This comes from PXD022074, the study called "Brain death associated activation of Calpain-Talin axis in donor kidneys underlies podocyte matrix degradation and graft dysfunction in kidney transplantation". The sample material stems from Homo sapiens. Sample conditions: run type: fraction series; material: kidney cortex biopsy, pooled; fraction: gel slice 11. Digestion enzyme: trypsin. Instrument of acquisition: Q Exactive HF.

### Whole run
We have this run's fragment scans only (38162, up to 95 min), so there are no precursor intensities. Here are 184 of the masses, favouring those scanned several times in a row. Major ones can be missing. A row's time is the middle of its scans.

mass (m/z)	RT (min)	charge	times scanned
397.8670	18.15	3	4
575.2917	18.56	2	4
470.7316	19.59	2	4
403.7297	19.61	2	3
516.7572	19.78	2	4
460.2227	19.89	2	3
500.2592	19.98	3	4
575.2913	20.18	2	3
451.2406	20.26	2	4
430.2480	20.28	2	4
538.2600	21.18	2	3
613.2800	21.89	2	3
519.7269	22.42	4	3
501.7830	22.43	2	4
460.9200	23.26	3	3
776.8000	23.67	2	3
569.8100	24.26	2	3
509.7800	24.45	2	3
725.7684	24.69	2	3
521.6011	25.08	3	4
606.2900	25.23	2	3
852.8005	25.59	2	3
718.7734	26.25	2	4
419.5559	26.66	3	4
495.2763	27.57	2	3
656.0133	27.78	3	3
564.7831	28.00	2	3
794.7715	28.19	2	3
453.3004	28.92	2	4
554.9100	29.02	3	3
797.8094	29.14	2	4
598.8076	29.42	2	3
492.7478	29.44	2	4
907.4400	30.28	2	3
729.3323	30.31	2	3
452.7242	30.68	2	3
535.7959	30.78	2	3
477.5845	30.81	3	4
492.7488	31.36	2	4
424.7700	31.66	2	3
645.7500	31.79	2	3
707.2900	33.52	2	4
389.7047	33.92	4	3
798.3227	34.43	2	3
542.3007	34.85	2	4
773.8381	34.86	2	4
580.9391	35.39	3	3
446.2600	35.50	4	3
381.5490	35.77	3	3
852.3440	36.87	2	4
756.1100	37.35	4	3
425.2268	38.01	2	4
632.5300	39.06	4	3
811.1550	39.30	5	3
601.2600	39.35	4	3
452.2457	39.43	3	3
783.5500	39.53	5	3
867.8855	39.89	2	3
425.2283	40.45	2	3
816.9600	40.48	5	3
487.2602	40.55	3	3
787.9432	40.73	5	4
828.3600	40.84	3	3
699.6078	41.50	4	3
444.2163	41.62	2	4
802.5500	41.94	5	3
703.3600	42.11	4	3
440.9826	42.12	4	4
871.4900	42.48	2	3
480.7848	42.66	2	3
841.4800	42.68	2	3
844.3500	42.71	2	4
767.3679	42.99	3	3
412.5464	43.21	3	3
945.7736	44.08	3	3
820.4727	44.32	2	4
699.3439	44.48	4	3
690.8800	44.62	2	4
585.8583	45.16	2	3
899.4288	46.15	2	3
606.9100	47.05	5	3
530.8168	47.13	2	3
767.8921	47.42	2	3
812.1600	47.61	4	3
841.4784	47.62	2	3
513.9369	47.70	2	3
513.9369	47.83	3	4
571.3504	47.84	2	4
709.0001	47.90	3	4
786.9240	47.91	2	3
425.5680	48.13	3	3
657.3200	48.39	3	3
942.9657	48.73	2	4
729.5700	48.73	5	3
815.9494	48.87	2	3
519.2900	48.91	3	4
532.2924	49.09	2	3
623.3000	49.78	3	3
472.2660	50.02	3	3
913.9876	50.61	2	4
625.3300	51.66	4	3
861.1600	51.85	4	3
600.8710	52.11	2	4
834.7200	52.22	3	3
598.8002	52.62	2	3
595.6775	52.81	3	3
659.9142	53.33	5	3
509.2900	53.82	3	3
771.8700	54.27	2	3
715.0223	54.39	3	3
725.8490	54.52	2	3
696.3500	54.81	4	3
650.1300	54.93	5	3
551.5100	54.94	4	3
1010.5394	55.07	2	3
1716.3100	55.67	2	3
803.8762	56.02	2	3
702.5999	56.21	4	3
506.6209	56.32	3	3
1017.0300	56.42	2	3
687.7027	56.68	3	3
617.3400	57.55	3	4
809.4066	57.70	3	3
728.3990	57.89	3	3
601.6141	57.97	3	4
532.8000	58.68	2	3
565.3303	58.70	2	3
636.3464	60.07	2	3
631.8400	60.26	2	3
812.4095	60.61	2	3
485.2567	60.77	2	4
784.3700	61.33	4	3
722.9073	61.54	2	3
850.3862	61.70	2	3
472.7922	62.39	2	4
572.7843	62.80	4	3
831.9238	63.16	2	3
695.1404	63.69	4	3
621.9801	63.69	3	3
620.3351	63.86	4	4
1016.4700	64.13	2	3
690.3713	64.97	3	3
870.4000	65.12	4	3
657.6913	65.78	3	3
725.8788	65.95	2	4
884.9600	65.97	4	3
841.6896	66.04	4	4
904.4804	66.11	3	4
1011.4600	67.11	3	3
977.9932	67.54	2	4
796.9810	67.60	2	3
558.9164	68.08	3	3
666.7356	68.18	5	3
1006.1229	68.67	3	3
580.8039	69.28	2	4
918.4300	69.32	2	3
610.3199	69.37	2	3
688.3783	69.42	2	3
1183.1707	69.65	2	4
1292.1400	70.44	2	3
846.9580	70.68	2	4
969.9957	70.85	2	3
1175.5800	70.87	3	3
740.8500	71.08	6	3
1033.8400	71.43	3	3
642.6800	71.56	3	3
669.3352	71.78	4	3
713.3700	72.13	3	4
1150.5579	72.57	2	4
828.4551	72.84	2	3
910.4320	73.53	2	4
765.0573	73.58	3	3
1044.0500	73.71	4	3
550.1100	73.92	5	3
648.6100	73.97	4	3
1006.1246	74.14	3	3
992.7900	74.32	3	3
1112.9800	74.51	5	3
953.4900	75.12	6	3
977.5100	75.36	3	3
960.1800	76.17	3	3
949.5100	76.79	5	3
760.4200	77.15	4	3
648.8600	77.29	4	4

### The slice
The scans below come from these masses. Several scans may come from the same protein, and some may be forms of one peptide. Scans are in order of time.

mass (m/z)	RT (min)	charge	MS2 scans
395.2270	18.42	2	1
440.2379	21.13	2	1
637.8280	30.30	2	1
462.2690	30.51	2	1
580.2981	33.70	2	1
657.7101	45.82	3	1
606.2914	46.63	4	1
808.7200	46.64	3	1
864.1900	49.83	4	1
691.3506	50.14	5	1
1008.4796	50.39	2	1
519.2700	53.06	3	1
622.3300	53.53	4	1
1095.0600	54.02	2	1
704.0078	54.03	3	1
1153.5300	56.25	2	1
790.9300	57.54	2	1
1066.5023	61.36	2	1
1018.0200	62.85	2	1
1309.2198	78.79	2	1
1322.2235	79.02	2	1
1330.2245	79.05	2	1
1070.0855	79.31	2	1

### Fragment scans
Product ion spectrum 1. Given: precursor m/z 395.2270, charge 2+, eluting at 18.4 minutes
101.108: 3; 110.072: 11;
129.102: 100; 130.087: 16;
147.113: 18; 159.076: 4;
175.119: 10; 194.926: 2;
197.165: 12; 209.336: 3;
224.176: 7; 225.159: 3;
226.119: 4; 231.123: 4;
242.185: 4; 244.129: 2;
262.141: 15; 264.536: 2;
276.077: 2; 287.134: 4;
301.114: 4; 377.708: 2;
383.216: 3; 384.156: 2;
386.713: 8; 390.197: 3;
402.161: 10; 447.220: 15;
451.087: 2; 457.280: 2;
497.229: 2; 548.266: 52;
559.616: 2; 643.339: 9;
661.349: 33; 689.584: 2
Annotated peaks:
129.102: y1-H2O
548.266: y6
661.349: y7
147.113: y1
130.087: y1-NH3
447.220: y5
262.141: y2
643.339: b7
386.713: precursor-NH3²⁺
224.176: b2-H2O
287.134: int TGGA
159.076: int TG
242.185: b2
301.114: int GGAD
225.159: b2-NH3
390.197: y4
101.108: a1
457.280: b5
244.129: y2-H2O
Sequence: KLTGGADK - 99%
From: Nuclear protein localization protein 4 homolog (NPLOC4, Q8TAT6)

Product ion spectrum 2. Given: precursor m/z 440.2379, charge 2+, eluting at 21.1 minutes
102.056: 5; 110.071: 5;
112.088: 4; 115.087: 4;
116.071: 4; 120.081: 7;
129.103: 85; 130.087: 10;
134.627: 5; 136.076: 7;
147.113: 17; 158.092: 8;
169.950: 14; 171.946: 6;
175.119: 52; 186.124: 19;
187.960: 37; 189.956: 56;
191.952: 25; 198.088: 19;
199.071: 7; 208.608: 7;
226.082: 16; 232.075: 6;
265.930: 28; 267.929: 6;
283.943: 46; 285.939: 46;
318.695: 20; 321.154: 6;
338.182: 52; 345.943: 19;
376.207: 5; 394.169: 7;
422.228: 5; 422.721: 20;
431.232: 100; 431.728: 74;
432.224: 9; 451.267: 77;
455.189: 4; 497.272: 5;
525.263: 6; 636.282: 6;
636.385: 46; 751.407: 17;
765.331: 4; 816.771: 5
Annotated peaks:
431.232: precursor-H2O²⁺
451.267: y3
431.728: precursor-NH3²⁺
175.119: y1
338.182: y2
636.385: y5
318.695: y5²⁺
186.124: int GK
751.407: y6
226.082: b2-H2O
158.092: y1-NH3
136.076: imm Y
525.263: b5-NH3
321.154: y2-NH3
376.207: y6²⁺
112.088: imm R-NH3
Sequence: QDGKIYR - 95%
From: Nuclear protein localization protein 4 homolog (NPLOC4, Q8TAT6)

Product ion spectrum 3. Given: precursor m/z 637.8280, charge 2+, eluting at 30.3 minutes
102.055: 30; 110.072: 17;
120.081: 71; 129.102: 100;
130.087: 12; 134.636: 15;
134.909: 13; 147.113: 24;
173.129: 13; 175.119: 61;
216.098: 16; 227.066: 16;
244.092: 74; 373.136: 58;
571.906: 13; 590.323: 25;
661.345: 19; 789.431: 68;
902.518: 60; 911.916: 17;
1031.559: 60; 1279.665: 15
Annotated peaks:
244.092: b2
789.431: y6
175.119: y1
902.518: y7
1031.559: y8
373.136: b3
102.055: imm E
227.066: b2-NH3
216.098: a2
Sequence: NEELAQTWKR - 90%
From: Nuclear protein localization protein 4 homolog (NPLOC4, Q8TAT6)

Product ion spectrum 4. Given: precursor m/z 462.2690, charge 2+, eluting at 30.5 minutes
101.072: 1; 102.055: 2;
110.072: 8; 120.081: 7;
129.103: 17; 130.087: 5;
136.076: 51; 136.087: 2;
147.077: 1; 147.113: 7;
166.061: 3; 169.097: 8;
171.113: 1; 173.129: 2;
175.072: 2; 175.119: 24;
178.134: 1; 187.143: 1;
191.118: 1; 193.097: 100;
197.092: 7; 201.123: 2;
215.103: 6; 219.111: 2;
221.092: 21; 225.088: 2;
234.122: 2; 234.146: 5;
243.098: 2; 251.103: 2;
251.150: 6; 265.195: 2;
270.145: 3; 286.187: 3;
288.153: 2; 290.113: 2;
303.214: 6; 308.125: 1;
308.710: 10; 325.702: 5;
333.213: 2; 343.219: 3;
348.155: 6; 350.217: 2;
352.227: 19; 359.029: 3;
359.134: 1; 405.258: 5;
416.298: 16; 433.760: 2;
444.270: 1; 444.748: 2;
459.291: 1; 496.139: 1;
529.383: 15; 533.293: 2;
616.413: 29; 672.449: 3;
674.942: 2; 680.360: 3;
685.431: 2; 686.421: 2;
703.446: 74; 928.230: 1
Annotated peaks:
193.097: a2
703.446: y6
136.076: imm Y
616.413: y5
175.119: y1
221.092: b2
352.227: y6²⁺
416.298: y3
529.383: y4
308.710: y5²⁺
303.214: y2
343.219: y6-H2O²⁺
286.187: y2-NH3
270.145: int SSL-H2O
685.431: y6-H2O
265.195: y4²⁺
433.760: y7²⁺
290.113: b3-H2O
288.153: int SSL
686.421: y6-NH3
251.103: int YS
201.123: int SL
175.072: int SS
173.129: int SL-CO
308.125: b3
147.077: int SS-CO
Sequence: GYSSLLKR - 99%
From: Probable ATP-dependent RNA helicase DDX5 (DDX5, P17844)

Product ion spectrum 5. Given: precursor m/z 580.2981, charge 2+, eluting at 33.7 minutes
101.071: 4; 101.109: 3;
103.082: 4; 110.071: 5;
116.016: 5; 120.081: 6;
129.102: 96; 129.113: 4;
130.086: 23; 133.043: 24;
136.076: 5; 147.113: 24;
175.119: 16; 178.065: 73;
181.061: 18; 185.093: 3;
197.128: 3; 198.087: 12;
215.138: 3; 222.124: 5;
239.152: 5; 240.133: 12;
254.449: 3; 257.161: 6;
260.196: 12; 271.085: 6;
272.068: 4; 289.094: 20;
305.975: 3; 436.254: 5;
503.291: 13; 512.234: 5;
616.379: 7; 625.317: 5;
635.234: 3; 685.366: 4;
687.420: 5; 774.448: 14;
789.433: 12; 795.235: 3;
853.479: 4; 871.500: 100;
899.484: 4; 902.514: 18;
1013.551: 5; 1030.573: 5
Annotated peaks:
871.500: y8
133.043: a1
289.094: b2
175.119: y1
774.448: y7
503.291: y4
616.379: y5
271.085: b2-H2O
687.420: y6
436.254: y8²⁺
272.068: b2-NH3
101.071: imm Q
853.479: y8-H2O
129.113: imm R
Sequence: C[+57.0215]QPSAITLNR - 99%
From: Nuclear protein localization protein 4 homolog (NPLOC4, Q8TAT6)

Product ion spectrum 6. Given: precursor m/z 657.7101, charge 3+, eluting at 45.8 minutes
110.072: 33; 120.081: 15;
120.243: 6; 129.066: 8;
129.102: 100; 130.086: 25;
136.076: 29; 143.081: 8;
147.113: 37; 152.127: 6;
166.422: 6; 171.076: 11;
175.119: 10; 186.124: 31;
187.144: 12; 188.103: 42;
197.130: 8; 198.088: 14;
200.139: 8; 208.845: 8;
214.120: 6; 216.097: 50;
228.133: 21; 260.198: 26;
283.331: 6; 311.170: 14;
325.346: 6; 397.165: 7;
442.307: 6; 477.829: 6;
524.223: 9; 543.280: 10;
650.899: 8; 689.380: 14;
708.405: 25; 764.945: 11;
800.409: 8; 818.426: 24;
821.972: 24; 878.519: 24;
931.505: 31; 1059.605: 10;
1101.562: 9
Annotated peaks:
129.102: y1-H2O
216.097: b2
188.103: a2
147.113: y1
931.505: y8
260.198: y2
130.086: y1-NH3
708.405: y12²⁺
818.426: y7
878.519: y15²⁺
821.972: y14²⁺
228.133: int LN
689.380: y6
311.170: b3-H2O
198.088: b2-H2O
764.945: y13²⁺
1059.605: y9
200.139: int LN-CO
800.409: y7-H2O
650.899: y11²⁺
Sequence: NTLNIDKLKIETAQELK - 99%
From: Nucleoporin p58/p45 (NUP58, Q9BVL2)

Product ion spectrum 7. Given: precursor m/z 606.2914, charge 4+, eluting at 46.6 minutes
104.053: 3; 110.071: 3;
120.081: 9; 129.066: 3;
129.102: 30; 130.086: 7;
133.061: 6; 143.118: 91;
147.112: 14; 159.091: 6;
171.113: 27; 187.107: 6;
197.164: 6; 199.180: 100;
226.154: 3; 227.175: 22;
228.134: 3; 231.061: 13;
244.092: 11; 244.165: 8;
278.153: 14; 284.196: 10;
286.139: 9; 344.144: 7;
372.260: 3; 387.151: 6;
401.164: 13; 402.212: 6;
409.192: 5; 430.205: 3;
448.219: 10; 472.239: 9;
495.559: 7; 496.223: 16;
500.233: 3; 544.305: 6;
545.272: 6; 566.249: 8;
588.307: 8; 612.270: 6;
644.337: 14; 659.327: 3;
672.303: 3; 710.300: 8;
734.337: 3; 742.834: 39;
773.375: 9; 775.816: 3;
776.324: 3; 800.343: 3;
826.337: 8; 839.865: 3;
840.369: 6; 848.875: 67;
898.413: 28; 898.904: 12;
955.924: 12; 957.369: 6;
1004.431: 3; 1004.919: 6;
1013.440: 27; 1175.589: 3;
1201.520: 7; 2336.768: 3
Annotated peaks:
199.180: a2
143.118: int IG-CO
848.875: y15²⁺
742.834: y13²⁺
129.102: y1-H2O
898.413: y16²⁺
1013.440: y18²⁺
171.113: int IG
227.175: b2
496.223: y4
278.153: y2
147.112: y1
401.164: int GIDD
231.061: int DD
955.924: y17²⁺
244.092: int QD
284.196: b3
286.139: int GID
566.249: y15³⁺
826.337: y7
344.144: int IDD
130.086: y1-NH3
495.559: y13³⁺
840.369: y15-NH3²⁺
612.270: int PDARGD
957.369: y8
1004.919: y18-NH3²⁺
409.192: y3
839.865: y15-H2O²⁺
104.053: imm M
1004.431: y18-H2O²⁺
800.343: y14²⁺
Sequence: LIGIDDVPDARGDKMSQDSMMK - 99%
From: Disabled homolog 2 (DAB2, P98082)

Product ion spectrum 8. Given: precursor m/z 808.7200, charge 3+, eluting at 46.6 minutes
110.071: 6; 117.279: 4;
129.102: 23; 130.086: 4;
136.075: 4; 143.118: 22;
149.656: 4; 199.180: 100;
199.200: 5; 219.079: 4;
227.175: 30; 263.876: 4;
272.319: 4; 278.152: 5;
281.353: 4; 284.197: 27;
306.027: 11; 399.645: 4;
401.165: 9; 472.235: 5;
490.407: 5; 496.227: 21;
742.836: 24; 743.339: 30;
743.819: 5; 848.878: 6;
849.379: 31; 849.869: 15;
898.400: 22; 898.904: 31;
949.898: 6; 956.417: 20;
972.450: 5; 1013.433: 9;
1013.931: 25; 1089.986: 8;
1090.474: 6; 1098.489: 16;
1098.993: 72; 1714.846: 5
Annotated peaks:
199.180: a2
1098.993: y20²⁺ isotope
898.904: y16²⁺ isotope
849.379: y15²⁺ isotope
227.175: b2
743.339: y13²⁺ isotope
284.197: b3
1013.931: y18²⁺ isotope
742.836: y13²⁺
129.102: y1-H2O
898.400: y16²⁺
496.227: y4
1098.489: y20²⁺
1013.433: y18²⁺
401.165: int GIDD
1089.986: y20-NH3²⁺
848.878: y15²⁺
278.152: y2
130.086: y1-NH3
219.079: int MS
Sequence: LIGIDDVPDARGDKMSQDSMMK with an M+2 precursor - 65% / LIGIDDVPDARGDKMSQ[+0.9840]DSMMK with an M+1 precursor - 25%
Deamidation and a 13C precursor both add about 1 Da.
From: Disabled homolog 2 (DAB2, P98082)

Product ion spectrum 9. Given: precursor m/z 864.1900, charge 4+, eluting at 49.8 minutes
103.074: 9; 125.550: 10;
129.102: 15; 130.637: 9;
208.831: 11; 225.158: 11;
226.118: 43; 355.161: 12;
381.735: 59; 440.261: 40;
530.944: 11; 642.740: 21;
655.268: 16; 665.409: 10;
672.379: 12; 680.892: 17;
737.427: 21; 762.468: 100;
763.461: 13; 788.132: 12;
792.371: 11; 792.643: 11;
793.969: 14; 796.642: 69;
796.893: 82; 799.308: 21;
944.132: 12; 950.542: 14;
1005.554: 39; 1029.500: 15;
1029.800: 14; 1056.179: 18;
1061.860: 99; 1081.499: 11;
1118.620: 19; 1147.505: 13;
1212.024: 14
Annotated peaks:
762.468: y7
1061.860: y28³⁺
796.893: y28⁴⁺ isotope
796.642: y28⁴⁺
381.735: y7²⁺
226.118: int PQ
440.261: y4
1005.554: y9
737.427: y13²⁺
1118.620: y10
680.892: y12²⁺
655.268: int PQENAD
1029.500: y27³⁺
129.102: a2
950.542: y17²⁺
793.969: y14²⁺
355.161: int PQE
672.379: y18³⁺
665.409: y6
Sequence: VGIPQENADHDDFDANQLLNKINEPPKPAPR with an M+1 precursor - 80% / VGIPQEN[+0.9840]ADHDDFDANQLLNKINEPPKPAPR - 5%
Deamidation and a 13C precursor both add about 1 Da.
From: Disabled homolog 2 (DAB2, P98082)

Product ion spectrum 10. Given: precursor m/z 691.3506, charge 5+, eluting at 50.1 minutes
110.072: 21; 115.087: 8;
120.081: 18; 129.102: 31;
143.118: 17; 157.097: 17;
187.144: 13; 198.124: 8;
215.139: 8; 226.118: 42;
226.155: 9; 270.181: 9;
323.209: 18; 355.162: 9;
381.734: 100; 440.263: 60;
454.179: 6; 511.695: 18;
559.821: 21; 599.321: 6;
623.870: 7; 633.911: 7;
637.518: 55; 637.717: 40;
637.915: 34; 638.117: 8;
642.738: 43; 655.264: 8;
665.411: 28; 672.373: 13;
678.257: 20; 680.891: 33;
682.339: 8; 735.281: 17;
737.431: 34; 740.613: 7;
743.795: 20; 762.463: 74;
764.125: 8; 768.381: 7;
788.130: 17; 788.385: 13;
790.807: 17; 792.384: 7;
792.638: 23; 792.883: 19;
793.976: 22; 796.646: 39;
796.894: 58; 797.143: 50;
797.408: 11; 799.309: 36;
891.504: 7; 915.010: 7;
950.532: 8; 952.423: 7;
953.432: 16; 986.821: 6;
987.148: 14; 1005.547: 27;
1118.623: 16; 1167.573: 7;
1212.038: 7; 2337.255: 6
Annotated peaks:
381.734: y7²⁺
762.463: y7
440.263: y4
637.518: y28⁵⁺
226.118: int PQ
637.717: y28⁵⁺ isotope
737.431: y13²⁺
637.915: y28⁵⁺ 2nd isotope
680.891: y12²⁺
129.102: a2
665.411: y6
1005.547: y9
793.976: y14²⁺
110.072: imm H
559.821: y10²⁺
323.209: int PPK
120.081: imm F
157.097: b2
1118.623: y10
987.148: y26³⁺ isotope
672.373: y18³⁺
226.155: int PK
355.162: int PQE
270.181: b3
638.117: y28⁵⁺ 3rd isotope
950.532: y17²⁺
198.124: int PQ-CO
792.384: b8-NH3
623.870: y11²⁺
891.504: y8
986.821: y26³⁺
Sequence: VGIPQENADHDDFDANQLLNKINEPPKPAPR - 99%
From: Disabled homolog 2 (DAB2, P98082)

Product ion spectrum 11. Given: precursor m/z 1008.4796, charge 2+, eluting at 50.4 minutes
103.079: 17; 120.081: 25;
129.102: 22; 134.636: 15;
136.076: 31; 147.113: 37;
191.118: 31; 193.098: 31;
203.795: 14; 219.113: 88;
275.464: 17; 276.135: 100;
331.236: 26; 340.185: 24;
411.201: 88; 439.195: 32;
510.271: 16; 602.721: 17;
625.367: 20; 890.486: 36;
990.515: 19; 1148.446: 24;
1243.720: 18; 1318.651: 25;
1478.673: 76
Annotated peaks:
276.135: b3
219.113: b2
411.201: a4
1478.673: y13
147.113: y1
890.486: y7
439.195: b4
191.118: a2
136.076: imm Y
331.236: y3
1318.651: y12
120.081: imm F
129.102: y1-H2O
625.367: y5
Sequence: AFGYVC[+57.0215]GGEGQHQFFAIK - 99%
From: Disabled homolog 2 (DAB2, P98082)

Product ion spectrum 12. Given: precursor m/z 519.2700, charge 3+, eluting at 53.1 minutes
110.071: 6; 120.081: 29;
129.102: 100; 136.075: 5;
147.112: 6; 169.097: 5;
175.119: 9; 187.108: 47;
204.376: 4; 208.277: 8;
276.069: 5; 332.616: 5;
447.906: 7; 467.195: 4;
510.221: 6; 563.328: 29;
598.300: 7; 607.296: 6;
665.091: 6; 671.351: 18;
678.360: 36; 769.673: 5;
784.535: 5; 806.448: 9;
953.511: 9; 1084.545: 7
Annotated peaks:
187.108: a2
678.360: y5
563.328: y4
120.081: imm F
671.351: y10²⁺
806.448: y6
175.119: y1
953.511: y7
598.300: y9-H2O²⁺
1084.545: y8
447.906: y10³⁺
607.296: y9²⁺
Sequence: DVKEMFKDFQLR - 99%
From: Disabled homolog 2 (DAB2, P98082)

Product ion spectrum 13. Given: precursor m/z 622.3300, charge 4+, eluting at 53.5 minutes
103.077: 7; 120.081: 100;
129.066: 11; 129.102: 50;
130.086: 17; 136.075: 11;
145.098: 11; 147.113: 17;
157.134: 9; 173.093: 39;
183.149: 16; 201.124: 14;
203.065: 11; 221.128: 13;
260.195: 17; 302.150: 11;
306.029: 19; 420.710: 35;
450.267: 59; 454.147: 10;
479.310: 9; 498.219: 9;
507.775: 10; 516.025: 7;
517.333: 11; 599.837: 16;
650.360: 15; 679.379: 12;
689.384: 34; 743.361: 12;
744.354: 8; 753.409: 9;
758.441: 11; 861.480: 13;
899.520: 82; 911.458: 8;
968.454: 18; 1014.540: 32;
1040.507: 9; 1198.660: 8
Annotated peaks:
120.081: imm F
899.520: y8
450.267: y8²⁺
129.102: y1-H2O
173.093: int TA
689.384: y6
1014.540: y9
968.454: b10
260.195: y2
130.086: y1-NH3
147.113: y1
599.837: y11²⁺
650.360: y12²⁺
201.124: int IS
679.379: b7
145.098: int TA-CO
129.066: b2
517.333: y4
203.065: int SD
507.775: y9²⁺
1040.507: b21-NH3²⁺
1198.660: y11
Sequence: AGPPKDISSDAFTALDPLGDKEIK with an M+1 precursor - 90%
From: Disabled homolog 2 (DAB2, P98082)

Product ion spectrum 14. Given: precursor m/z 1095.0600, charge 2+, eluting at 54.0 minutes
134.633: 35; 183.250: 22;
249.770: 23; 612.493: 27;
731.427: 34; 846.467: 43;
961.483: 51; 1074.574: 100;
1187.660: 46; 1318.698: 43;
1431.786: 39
Annotated peaks:
1074.574: y9
961.483: y8
1187.660: y10
1318.698: y11
846.467: y7
1431.786: y12
731.427: y6
Sequence: AVENGSEALMILDDQTNKLK - 90%
From: Disabled homolog 2 (DAB2, P98082)

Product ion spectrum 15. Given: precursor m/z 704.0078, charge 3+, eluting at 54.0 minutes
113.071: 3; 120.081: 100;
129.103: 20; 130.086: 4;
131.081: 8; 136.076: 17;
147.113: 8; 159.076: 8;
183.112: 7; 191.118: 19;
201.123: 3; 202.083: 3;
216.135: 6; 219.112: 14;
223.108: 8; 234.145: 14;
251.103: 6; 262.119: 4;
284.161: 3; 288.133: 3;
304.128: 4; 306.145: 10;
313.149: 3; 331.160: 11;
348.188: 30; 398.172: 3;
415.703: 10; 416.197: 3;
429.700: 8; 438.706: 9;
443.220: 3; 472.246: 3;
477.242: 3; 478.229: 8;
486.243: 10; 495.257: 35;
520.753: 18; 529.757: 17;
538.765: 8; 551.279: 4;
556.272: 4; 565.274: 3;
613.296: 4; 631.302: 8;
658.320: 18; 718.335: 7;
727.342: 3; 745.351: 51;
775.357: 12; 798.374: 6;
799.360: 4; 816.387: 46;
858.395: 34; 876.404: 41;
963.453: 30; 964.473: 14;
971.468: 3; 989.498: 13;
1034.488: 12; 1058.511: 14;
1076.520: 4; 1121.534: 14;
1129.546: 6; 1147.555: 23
Annotated peaks:
120.081: imm F
745.351: y6
816.387: y7
876.404: b9
495.257: y4
858.395: b9-H2O
963.453: y8
348.188: y3
1147.555: b12
129.103: y1-H2O
191.118: int AF-CO
658.320: y5
136.076: imm Y
529.757: b11-H2O²⁺
219.112: int AF
1121.534: y10
234.145: y2
1058.511: b11-H2O
989.498: b10
775.357: b8
1034.488: y9
331.160: y3-NH3
486.243: b10-H2O²⁺
306.145: int SAF
438.706: b9²⁺
159.076: int GT
538.765: b11²⁺
131.081: int GT-CO
429.700: b9-H2O²⁺
631.302: b6
147.113: y1
223.108: int SY-CO
478.229: y4-NH3
718.335: b7
183.112: int LS-H2O
798.374: y7-H2O
251.103: int SY
1129.546: b12-H2O
216.135: y2-H2O
799.360: y7-NH3
1076.520: b11
130.086: y1-NH3
613.296: b6-H2O
262.119: int FN
971.468: b10-H2O
565.274: b12-H2O²⁺
201.123: int LS
398.172: int SYF
477.242: y4-H2O
202.083: int NS
288.133: int SAF-H2O
727.342: y6-H2O
443.220: b4
Sequence: KGEQTSSGTLSAFASYFNSK - 99%
From: Disabled homolog 2 (DAB2, P98082)

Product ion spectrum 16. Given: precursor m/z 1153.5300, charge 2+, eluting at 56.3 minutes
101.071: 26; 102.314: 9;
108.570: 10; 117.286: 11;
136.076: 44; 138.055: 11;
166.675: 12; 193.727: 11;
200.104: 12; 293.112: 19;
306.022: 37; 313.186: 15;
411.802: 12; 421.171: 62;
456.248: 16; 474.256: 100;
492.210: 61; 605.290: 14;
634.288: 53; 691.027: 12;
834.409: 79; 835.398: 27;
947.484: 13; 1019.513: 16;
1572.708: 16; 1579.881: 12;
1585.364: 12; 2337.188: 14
Annotated peaks: -
Sequence: unknown

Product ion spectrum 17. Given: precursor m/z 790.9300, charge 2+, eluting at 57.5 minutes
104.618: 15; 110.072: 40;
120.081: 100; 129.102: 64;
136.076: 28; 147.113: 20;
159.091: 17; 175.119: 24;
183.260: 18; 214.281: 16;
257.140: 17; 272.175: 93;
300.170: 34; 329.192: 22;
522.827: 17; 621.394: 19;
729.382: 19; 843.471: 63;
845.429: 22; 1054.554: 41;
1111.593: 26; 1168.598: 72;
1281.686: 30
Annotated peaks:
272.175: a2
1168.598: y12
843.471: y8
1054.554: y10
300.170: b2
1281.686: y13
1111.593: y11
175.119: y1
729.382: y7-NH3
159.091: imm W
Sequence: WLIGGPNPNSLSGIR - 90%
From: Trehalase (TREH, O43280)

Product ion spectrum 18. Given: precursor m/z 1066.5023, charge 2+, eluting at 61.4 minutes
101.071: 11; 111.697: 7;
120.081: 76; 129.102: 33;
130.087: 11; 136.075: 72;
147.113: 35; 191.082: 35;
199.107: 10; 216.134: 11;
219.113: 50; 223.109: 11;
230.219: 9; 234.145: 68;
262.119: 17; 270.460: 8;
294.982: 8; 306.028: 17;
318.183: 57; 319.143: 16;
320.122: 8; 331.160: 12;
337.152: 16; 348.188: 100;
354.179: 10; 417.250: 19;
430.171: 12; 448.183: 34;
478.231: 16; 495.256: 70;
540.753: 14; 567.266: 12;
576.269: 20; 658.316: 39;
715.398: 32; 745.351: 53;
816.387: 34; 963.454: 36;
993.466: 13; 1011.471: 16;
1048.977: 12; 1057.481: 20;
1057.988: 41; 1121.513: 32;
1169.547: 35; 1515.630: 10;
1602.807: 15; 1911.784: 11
Against scan 15, this peptide measures about 21.99 Da heavier. The peaks in common include that scan's y2, y3, y4, y5, y6, y7, y8 and y10. Shifted by that mass: scan 15's b10 to 1011.471, b12 to 1169.547.
Annotated peaks:
348.188: y3
120.081: imm F
136.075: imm Y
495.256: y4
234.145: y2
745.351: y6
219.113: int AF
1057.988: precursor-NH3²⁺
658.316: y5
963.454: y8
147.113: y1
1169.547: b12
816.387: y7
448.183: b4-NH3
129.102: y1-H2O
1121.513: y10
576.269: b12-H2O²⁺
1057.481: precursor-H2O²⁺
262.119: int FN
1011.471: b10
337.152: b3
478.231: y4-NH3
319.143: b3-H2O
540.753: b11-H2O²⁺
993.466: b10-H2O
331.160: y3-NH3
130.087: y1-NH3
216.134: y2-H2O
101.071: imm Q
320.122: b3-NH3
Sequence: KGEQTSSGTLSAFASYFNSK plus a sodium ion in place of a proton (+21.982 Da), site not determined - 90%
From: Disabled homolog 2 (DAB2, P98082)

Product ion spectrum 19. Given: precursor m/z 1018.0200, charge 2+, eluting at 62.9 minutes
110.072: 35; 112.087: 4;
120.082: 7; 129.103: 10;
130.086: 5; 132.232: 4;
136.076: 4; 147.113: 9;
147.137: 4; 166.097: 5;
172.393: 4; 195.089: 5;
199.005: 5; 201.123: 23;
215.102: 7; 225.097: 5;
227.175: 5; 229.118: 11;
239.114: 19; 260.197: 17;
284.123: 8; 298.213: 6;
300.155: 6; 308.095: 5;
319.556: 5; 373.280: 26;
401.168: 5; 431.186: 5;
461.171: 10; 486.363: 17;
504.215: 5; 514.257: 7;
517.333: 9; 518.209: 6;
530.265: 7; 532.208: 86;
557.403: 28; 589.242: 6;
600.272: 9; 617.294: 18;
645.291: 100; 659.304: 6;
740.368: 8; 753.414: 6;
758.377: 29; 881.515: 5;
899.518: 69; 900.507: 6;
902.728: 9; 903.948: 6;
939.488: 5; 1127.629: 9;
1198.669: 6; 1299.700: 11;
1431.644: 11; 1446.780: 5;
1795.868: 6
Annotated peaks:
899.518: y8
201.123: a2
260.197: y2
229.118: b2
129.103: y1-H2O
517.333: y4
147.113: y1
1127.629: y10
120.082: imm F
1198.669: y11
589.242: b6
300.155: int ALD
518.209: b5
1446.780: y13
881.515: y8-H2O
130.086: y1-NH3
Sequence: DISSDAFTALDPLGDKEIK - 99%
From: Disabled homolog 2 (DAB2, P98082)

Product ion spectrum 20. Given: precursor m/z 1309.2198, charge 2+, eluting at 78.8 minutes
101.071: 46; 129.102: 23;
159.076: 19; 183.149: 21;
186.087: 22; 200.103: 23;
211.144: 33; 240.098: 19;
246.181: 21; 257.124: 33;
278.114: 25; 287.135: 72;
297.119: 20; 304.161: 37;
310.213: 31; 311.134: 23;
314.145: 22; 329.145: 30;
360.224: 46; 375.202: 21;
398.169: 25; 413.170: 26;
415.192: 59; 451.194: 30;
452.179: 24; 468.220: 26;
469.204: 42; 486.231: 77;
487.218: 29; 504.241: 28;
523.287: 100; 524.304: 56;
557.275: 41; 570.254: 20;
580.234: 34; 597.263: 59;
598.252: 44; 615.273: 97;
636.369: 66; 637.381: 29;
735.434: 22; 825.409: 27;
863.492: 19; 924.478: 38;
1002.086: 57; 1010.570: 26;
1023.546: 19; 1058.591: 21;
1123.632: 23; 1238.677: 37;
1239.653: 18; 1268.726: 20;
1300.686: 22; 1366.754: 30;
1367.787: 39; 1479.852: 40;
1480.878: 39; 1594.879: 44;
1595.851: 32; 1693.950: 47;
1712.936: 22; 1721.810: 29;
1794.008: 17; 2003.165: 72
Annotated peaks:
523.287: y4
615.273: b6
486.231: b5
287.135: b3
2003.165: y17
636.369: y5
415.192: b4
597.263: b6-H2O
1002.086: y17²⁺
524.304: int PLVVD
1693.950: y14
101.071: imm Q
360.224: y3
598.252: b6-NH3
1594.879: y13
469.204: b5-NH3
1479.852: y12
924.478: b9
1238.677: y10
257.124: int QQ
211.144: int PL
310.213: int PLV
329.145: int QAE
825.409: b8
1010.570: y8
468.220: b5-H2O
398.169: b4-NH3
278.114: int YN
311.134: int QAE-H2O
129.102: y1-H2O
200.103: int QA
186.087: int GQ
735.434: y6
314.145: int GQQ
375.202: int FQV
246.181: y2
183.149: int PL-CO
863.492: y7
159.076: b2
1023.546: b10
Sequence: TGQQAEPLVVDLKDLFQVIYNVK - 99%
From: Disabled homolog 2 (DAB2, P98082)

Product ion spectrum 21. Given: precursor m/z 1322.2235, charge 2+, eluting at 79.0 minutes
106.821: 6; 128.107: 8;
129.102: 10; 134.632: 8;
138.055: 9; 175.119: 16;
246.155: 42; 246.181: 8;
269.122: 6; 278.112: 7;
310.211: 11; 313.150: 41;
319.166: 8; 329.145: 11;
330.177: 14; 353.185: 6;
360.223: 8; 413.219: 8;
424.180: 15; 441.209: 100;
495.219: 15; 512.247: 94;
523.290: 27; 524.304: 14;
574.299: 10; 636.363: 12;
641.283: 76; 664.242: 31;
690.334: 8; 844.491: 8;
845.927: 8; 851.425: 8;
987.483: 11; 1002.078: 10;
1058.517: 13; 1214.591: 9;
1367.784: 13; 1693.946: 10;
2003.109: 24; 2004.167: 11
Annotated peaks:
441.209: b4
512.247: b5
641.283: b6
313.150: b3
523.290: y4
495.219: b5-NH3
424.180: b4-NH3
524.304: int PLVVD
636.363: y5
310.211: int PLV
329.145: int QAE
1693.946: y14
1002.078: y17²⁺
129.102: y1-H2O
851.425: b8
246.181: y2
360.223: y3
278.112: int YN
Sequence: [+26.0157]-TGQQAEPLVVDLKDLFQVIYNVK - 40%
From: Disabled homolog 2 (DAB2, P98082), if the peptide is right

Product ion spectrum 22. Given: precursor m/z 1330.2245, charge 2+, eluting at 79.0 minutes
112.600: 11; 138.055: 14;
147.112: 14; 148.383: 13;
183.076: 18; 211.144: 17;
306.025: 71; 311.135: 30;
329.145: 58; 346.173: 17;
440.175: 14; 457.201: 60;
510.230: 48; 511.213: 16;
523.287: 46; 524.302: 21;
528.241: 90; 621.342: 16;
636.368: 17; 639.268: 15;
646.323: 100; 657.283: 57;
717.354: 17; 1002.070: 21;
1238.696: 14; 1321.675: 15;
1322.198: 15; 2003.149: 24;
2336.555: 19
Annotated peaks:
528.241: b5
457.201: b4
329.145: b3
657.283: b6
510.230: b5-H2O
523.287: y4
311.135: b3-H2O
2003.149: y17
1002.070: y17²⁺
524.302: int PLVVD
183.076: b2-H2O
636.368: y5
211.144: int PL
511.213: b5-NH3
639.268: b6-H2O
1238.696: y10
440.175: b4-NH3
147.112: y1
Sequence: [+42.0106]-TGQQAEPLVVDLKDLFQVIYNVK - 40%
From: Disabled homolog 2 (DAB2, P98082), if the peptide is right

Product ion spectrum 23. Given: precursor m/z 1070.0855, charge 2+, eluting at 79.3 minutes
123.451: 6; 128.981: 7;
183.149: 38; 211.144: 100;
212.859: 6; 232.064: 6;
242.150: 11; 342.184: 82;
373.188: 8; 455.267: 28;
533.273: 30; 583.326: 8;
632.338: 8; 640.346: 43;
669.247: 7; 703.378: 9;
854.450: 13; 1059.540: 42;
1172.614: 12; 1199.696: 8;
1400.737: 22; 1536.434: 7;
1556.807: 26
Annotated peaks: -
Sequence: none found

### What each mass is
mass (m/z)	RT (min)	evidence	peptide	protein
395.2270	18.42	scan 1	KLTGGADK	NPLOC4
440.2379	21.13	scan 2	QDGKIYR	NPLOC4
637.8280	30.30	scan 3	NEELAQTWKR	NPLOC4
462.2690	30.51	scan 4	GYSSLLKR	DDX5
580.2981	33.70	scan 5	C[+57.0215]QPSAITLNR	NPLOC4
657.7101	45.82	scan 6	NTLNIDKLKIETAQELK	NUP58
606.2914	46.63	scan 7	LIGIDDVPDARGDKMSQDSMMK	DAB2
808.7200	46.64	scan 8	LIGIDDVPDARGDKMSQDSMMK with an M+2 precursor (uncertain)	DAB2
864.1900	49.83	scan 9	VGIPQENADHDDFDANQLLNKINEPPKPAPR with an M+1 precursor (uncertain)	DAB2
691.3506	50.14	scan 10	VGIPQENADHDDFDANQLLNKINEPPKPAPR	DAB2
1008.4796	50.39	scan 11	AFGYVC[+57.0215]GGEGQHQFFAIK	DAB2
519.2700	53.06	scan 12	DVKEMFKDFQLR	DAB2
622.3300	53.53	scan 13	AGPPKDISSDAFTALDPLGDKEIK with an M+1 precursor	DAB2
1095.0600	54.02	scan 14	AVENGSEALMILDDQTNKLK	DAB2
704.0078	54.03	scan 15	KGEQTSSGTLSAFASYFNSK	DAB2
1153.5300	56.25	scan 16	unassigned	-
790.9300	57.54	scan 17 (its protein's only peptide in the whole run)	WLIGGPNPNSLSGIR	TREH (rests on one peptide)
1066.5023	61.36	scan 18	KGEQTSSGTLSAFASYFNSK, carrying a sodium ion in place of a proton (+21.982 Da) at an undetermined site	DAB2
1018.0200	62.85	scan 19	DISSDAFTALDPLGDKEIK	DAB2
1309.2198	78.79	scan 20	TGQQAEPLVVDLKDLFQVIYNVK	DAB2
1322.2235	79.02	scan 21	[+26.0157]-TGQQAEPLVVDLKDLFQVIYNVK (only a guess)	DAB2, if the peptide is right
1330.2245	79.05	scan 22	[+42.0106]-TGQQAEPLVVDLKDLFQVIYNVK (only a guess)	DAB2, if the peptide is right
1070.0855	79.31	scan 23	unassigned	-

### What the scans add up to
- Scans 1, 2, 3 and 5: 4 peptides of Nuclear protein localization protein 4 homolog (NPLOC4, Q8TAT6). These scans cover residues 117-123, 170-177, 208-217 and 536-545 of its 608 residues.
- Scans 7, 8, 9, 10, 11, 12, 13, 14, 15, 18, 19 and 20: 9 peptides of Disabled homolog 2 (DAB2, P98082). These scans cover residues 54-75, 133-173, 188-207, 626-661 and 670-720 of its 770 residues. Scans 21 and 22 may belong here too.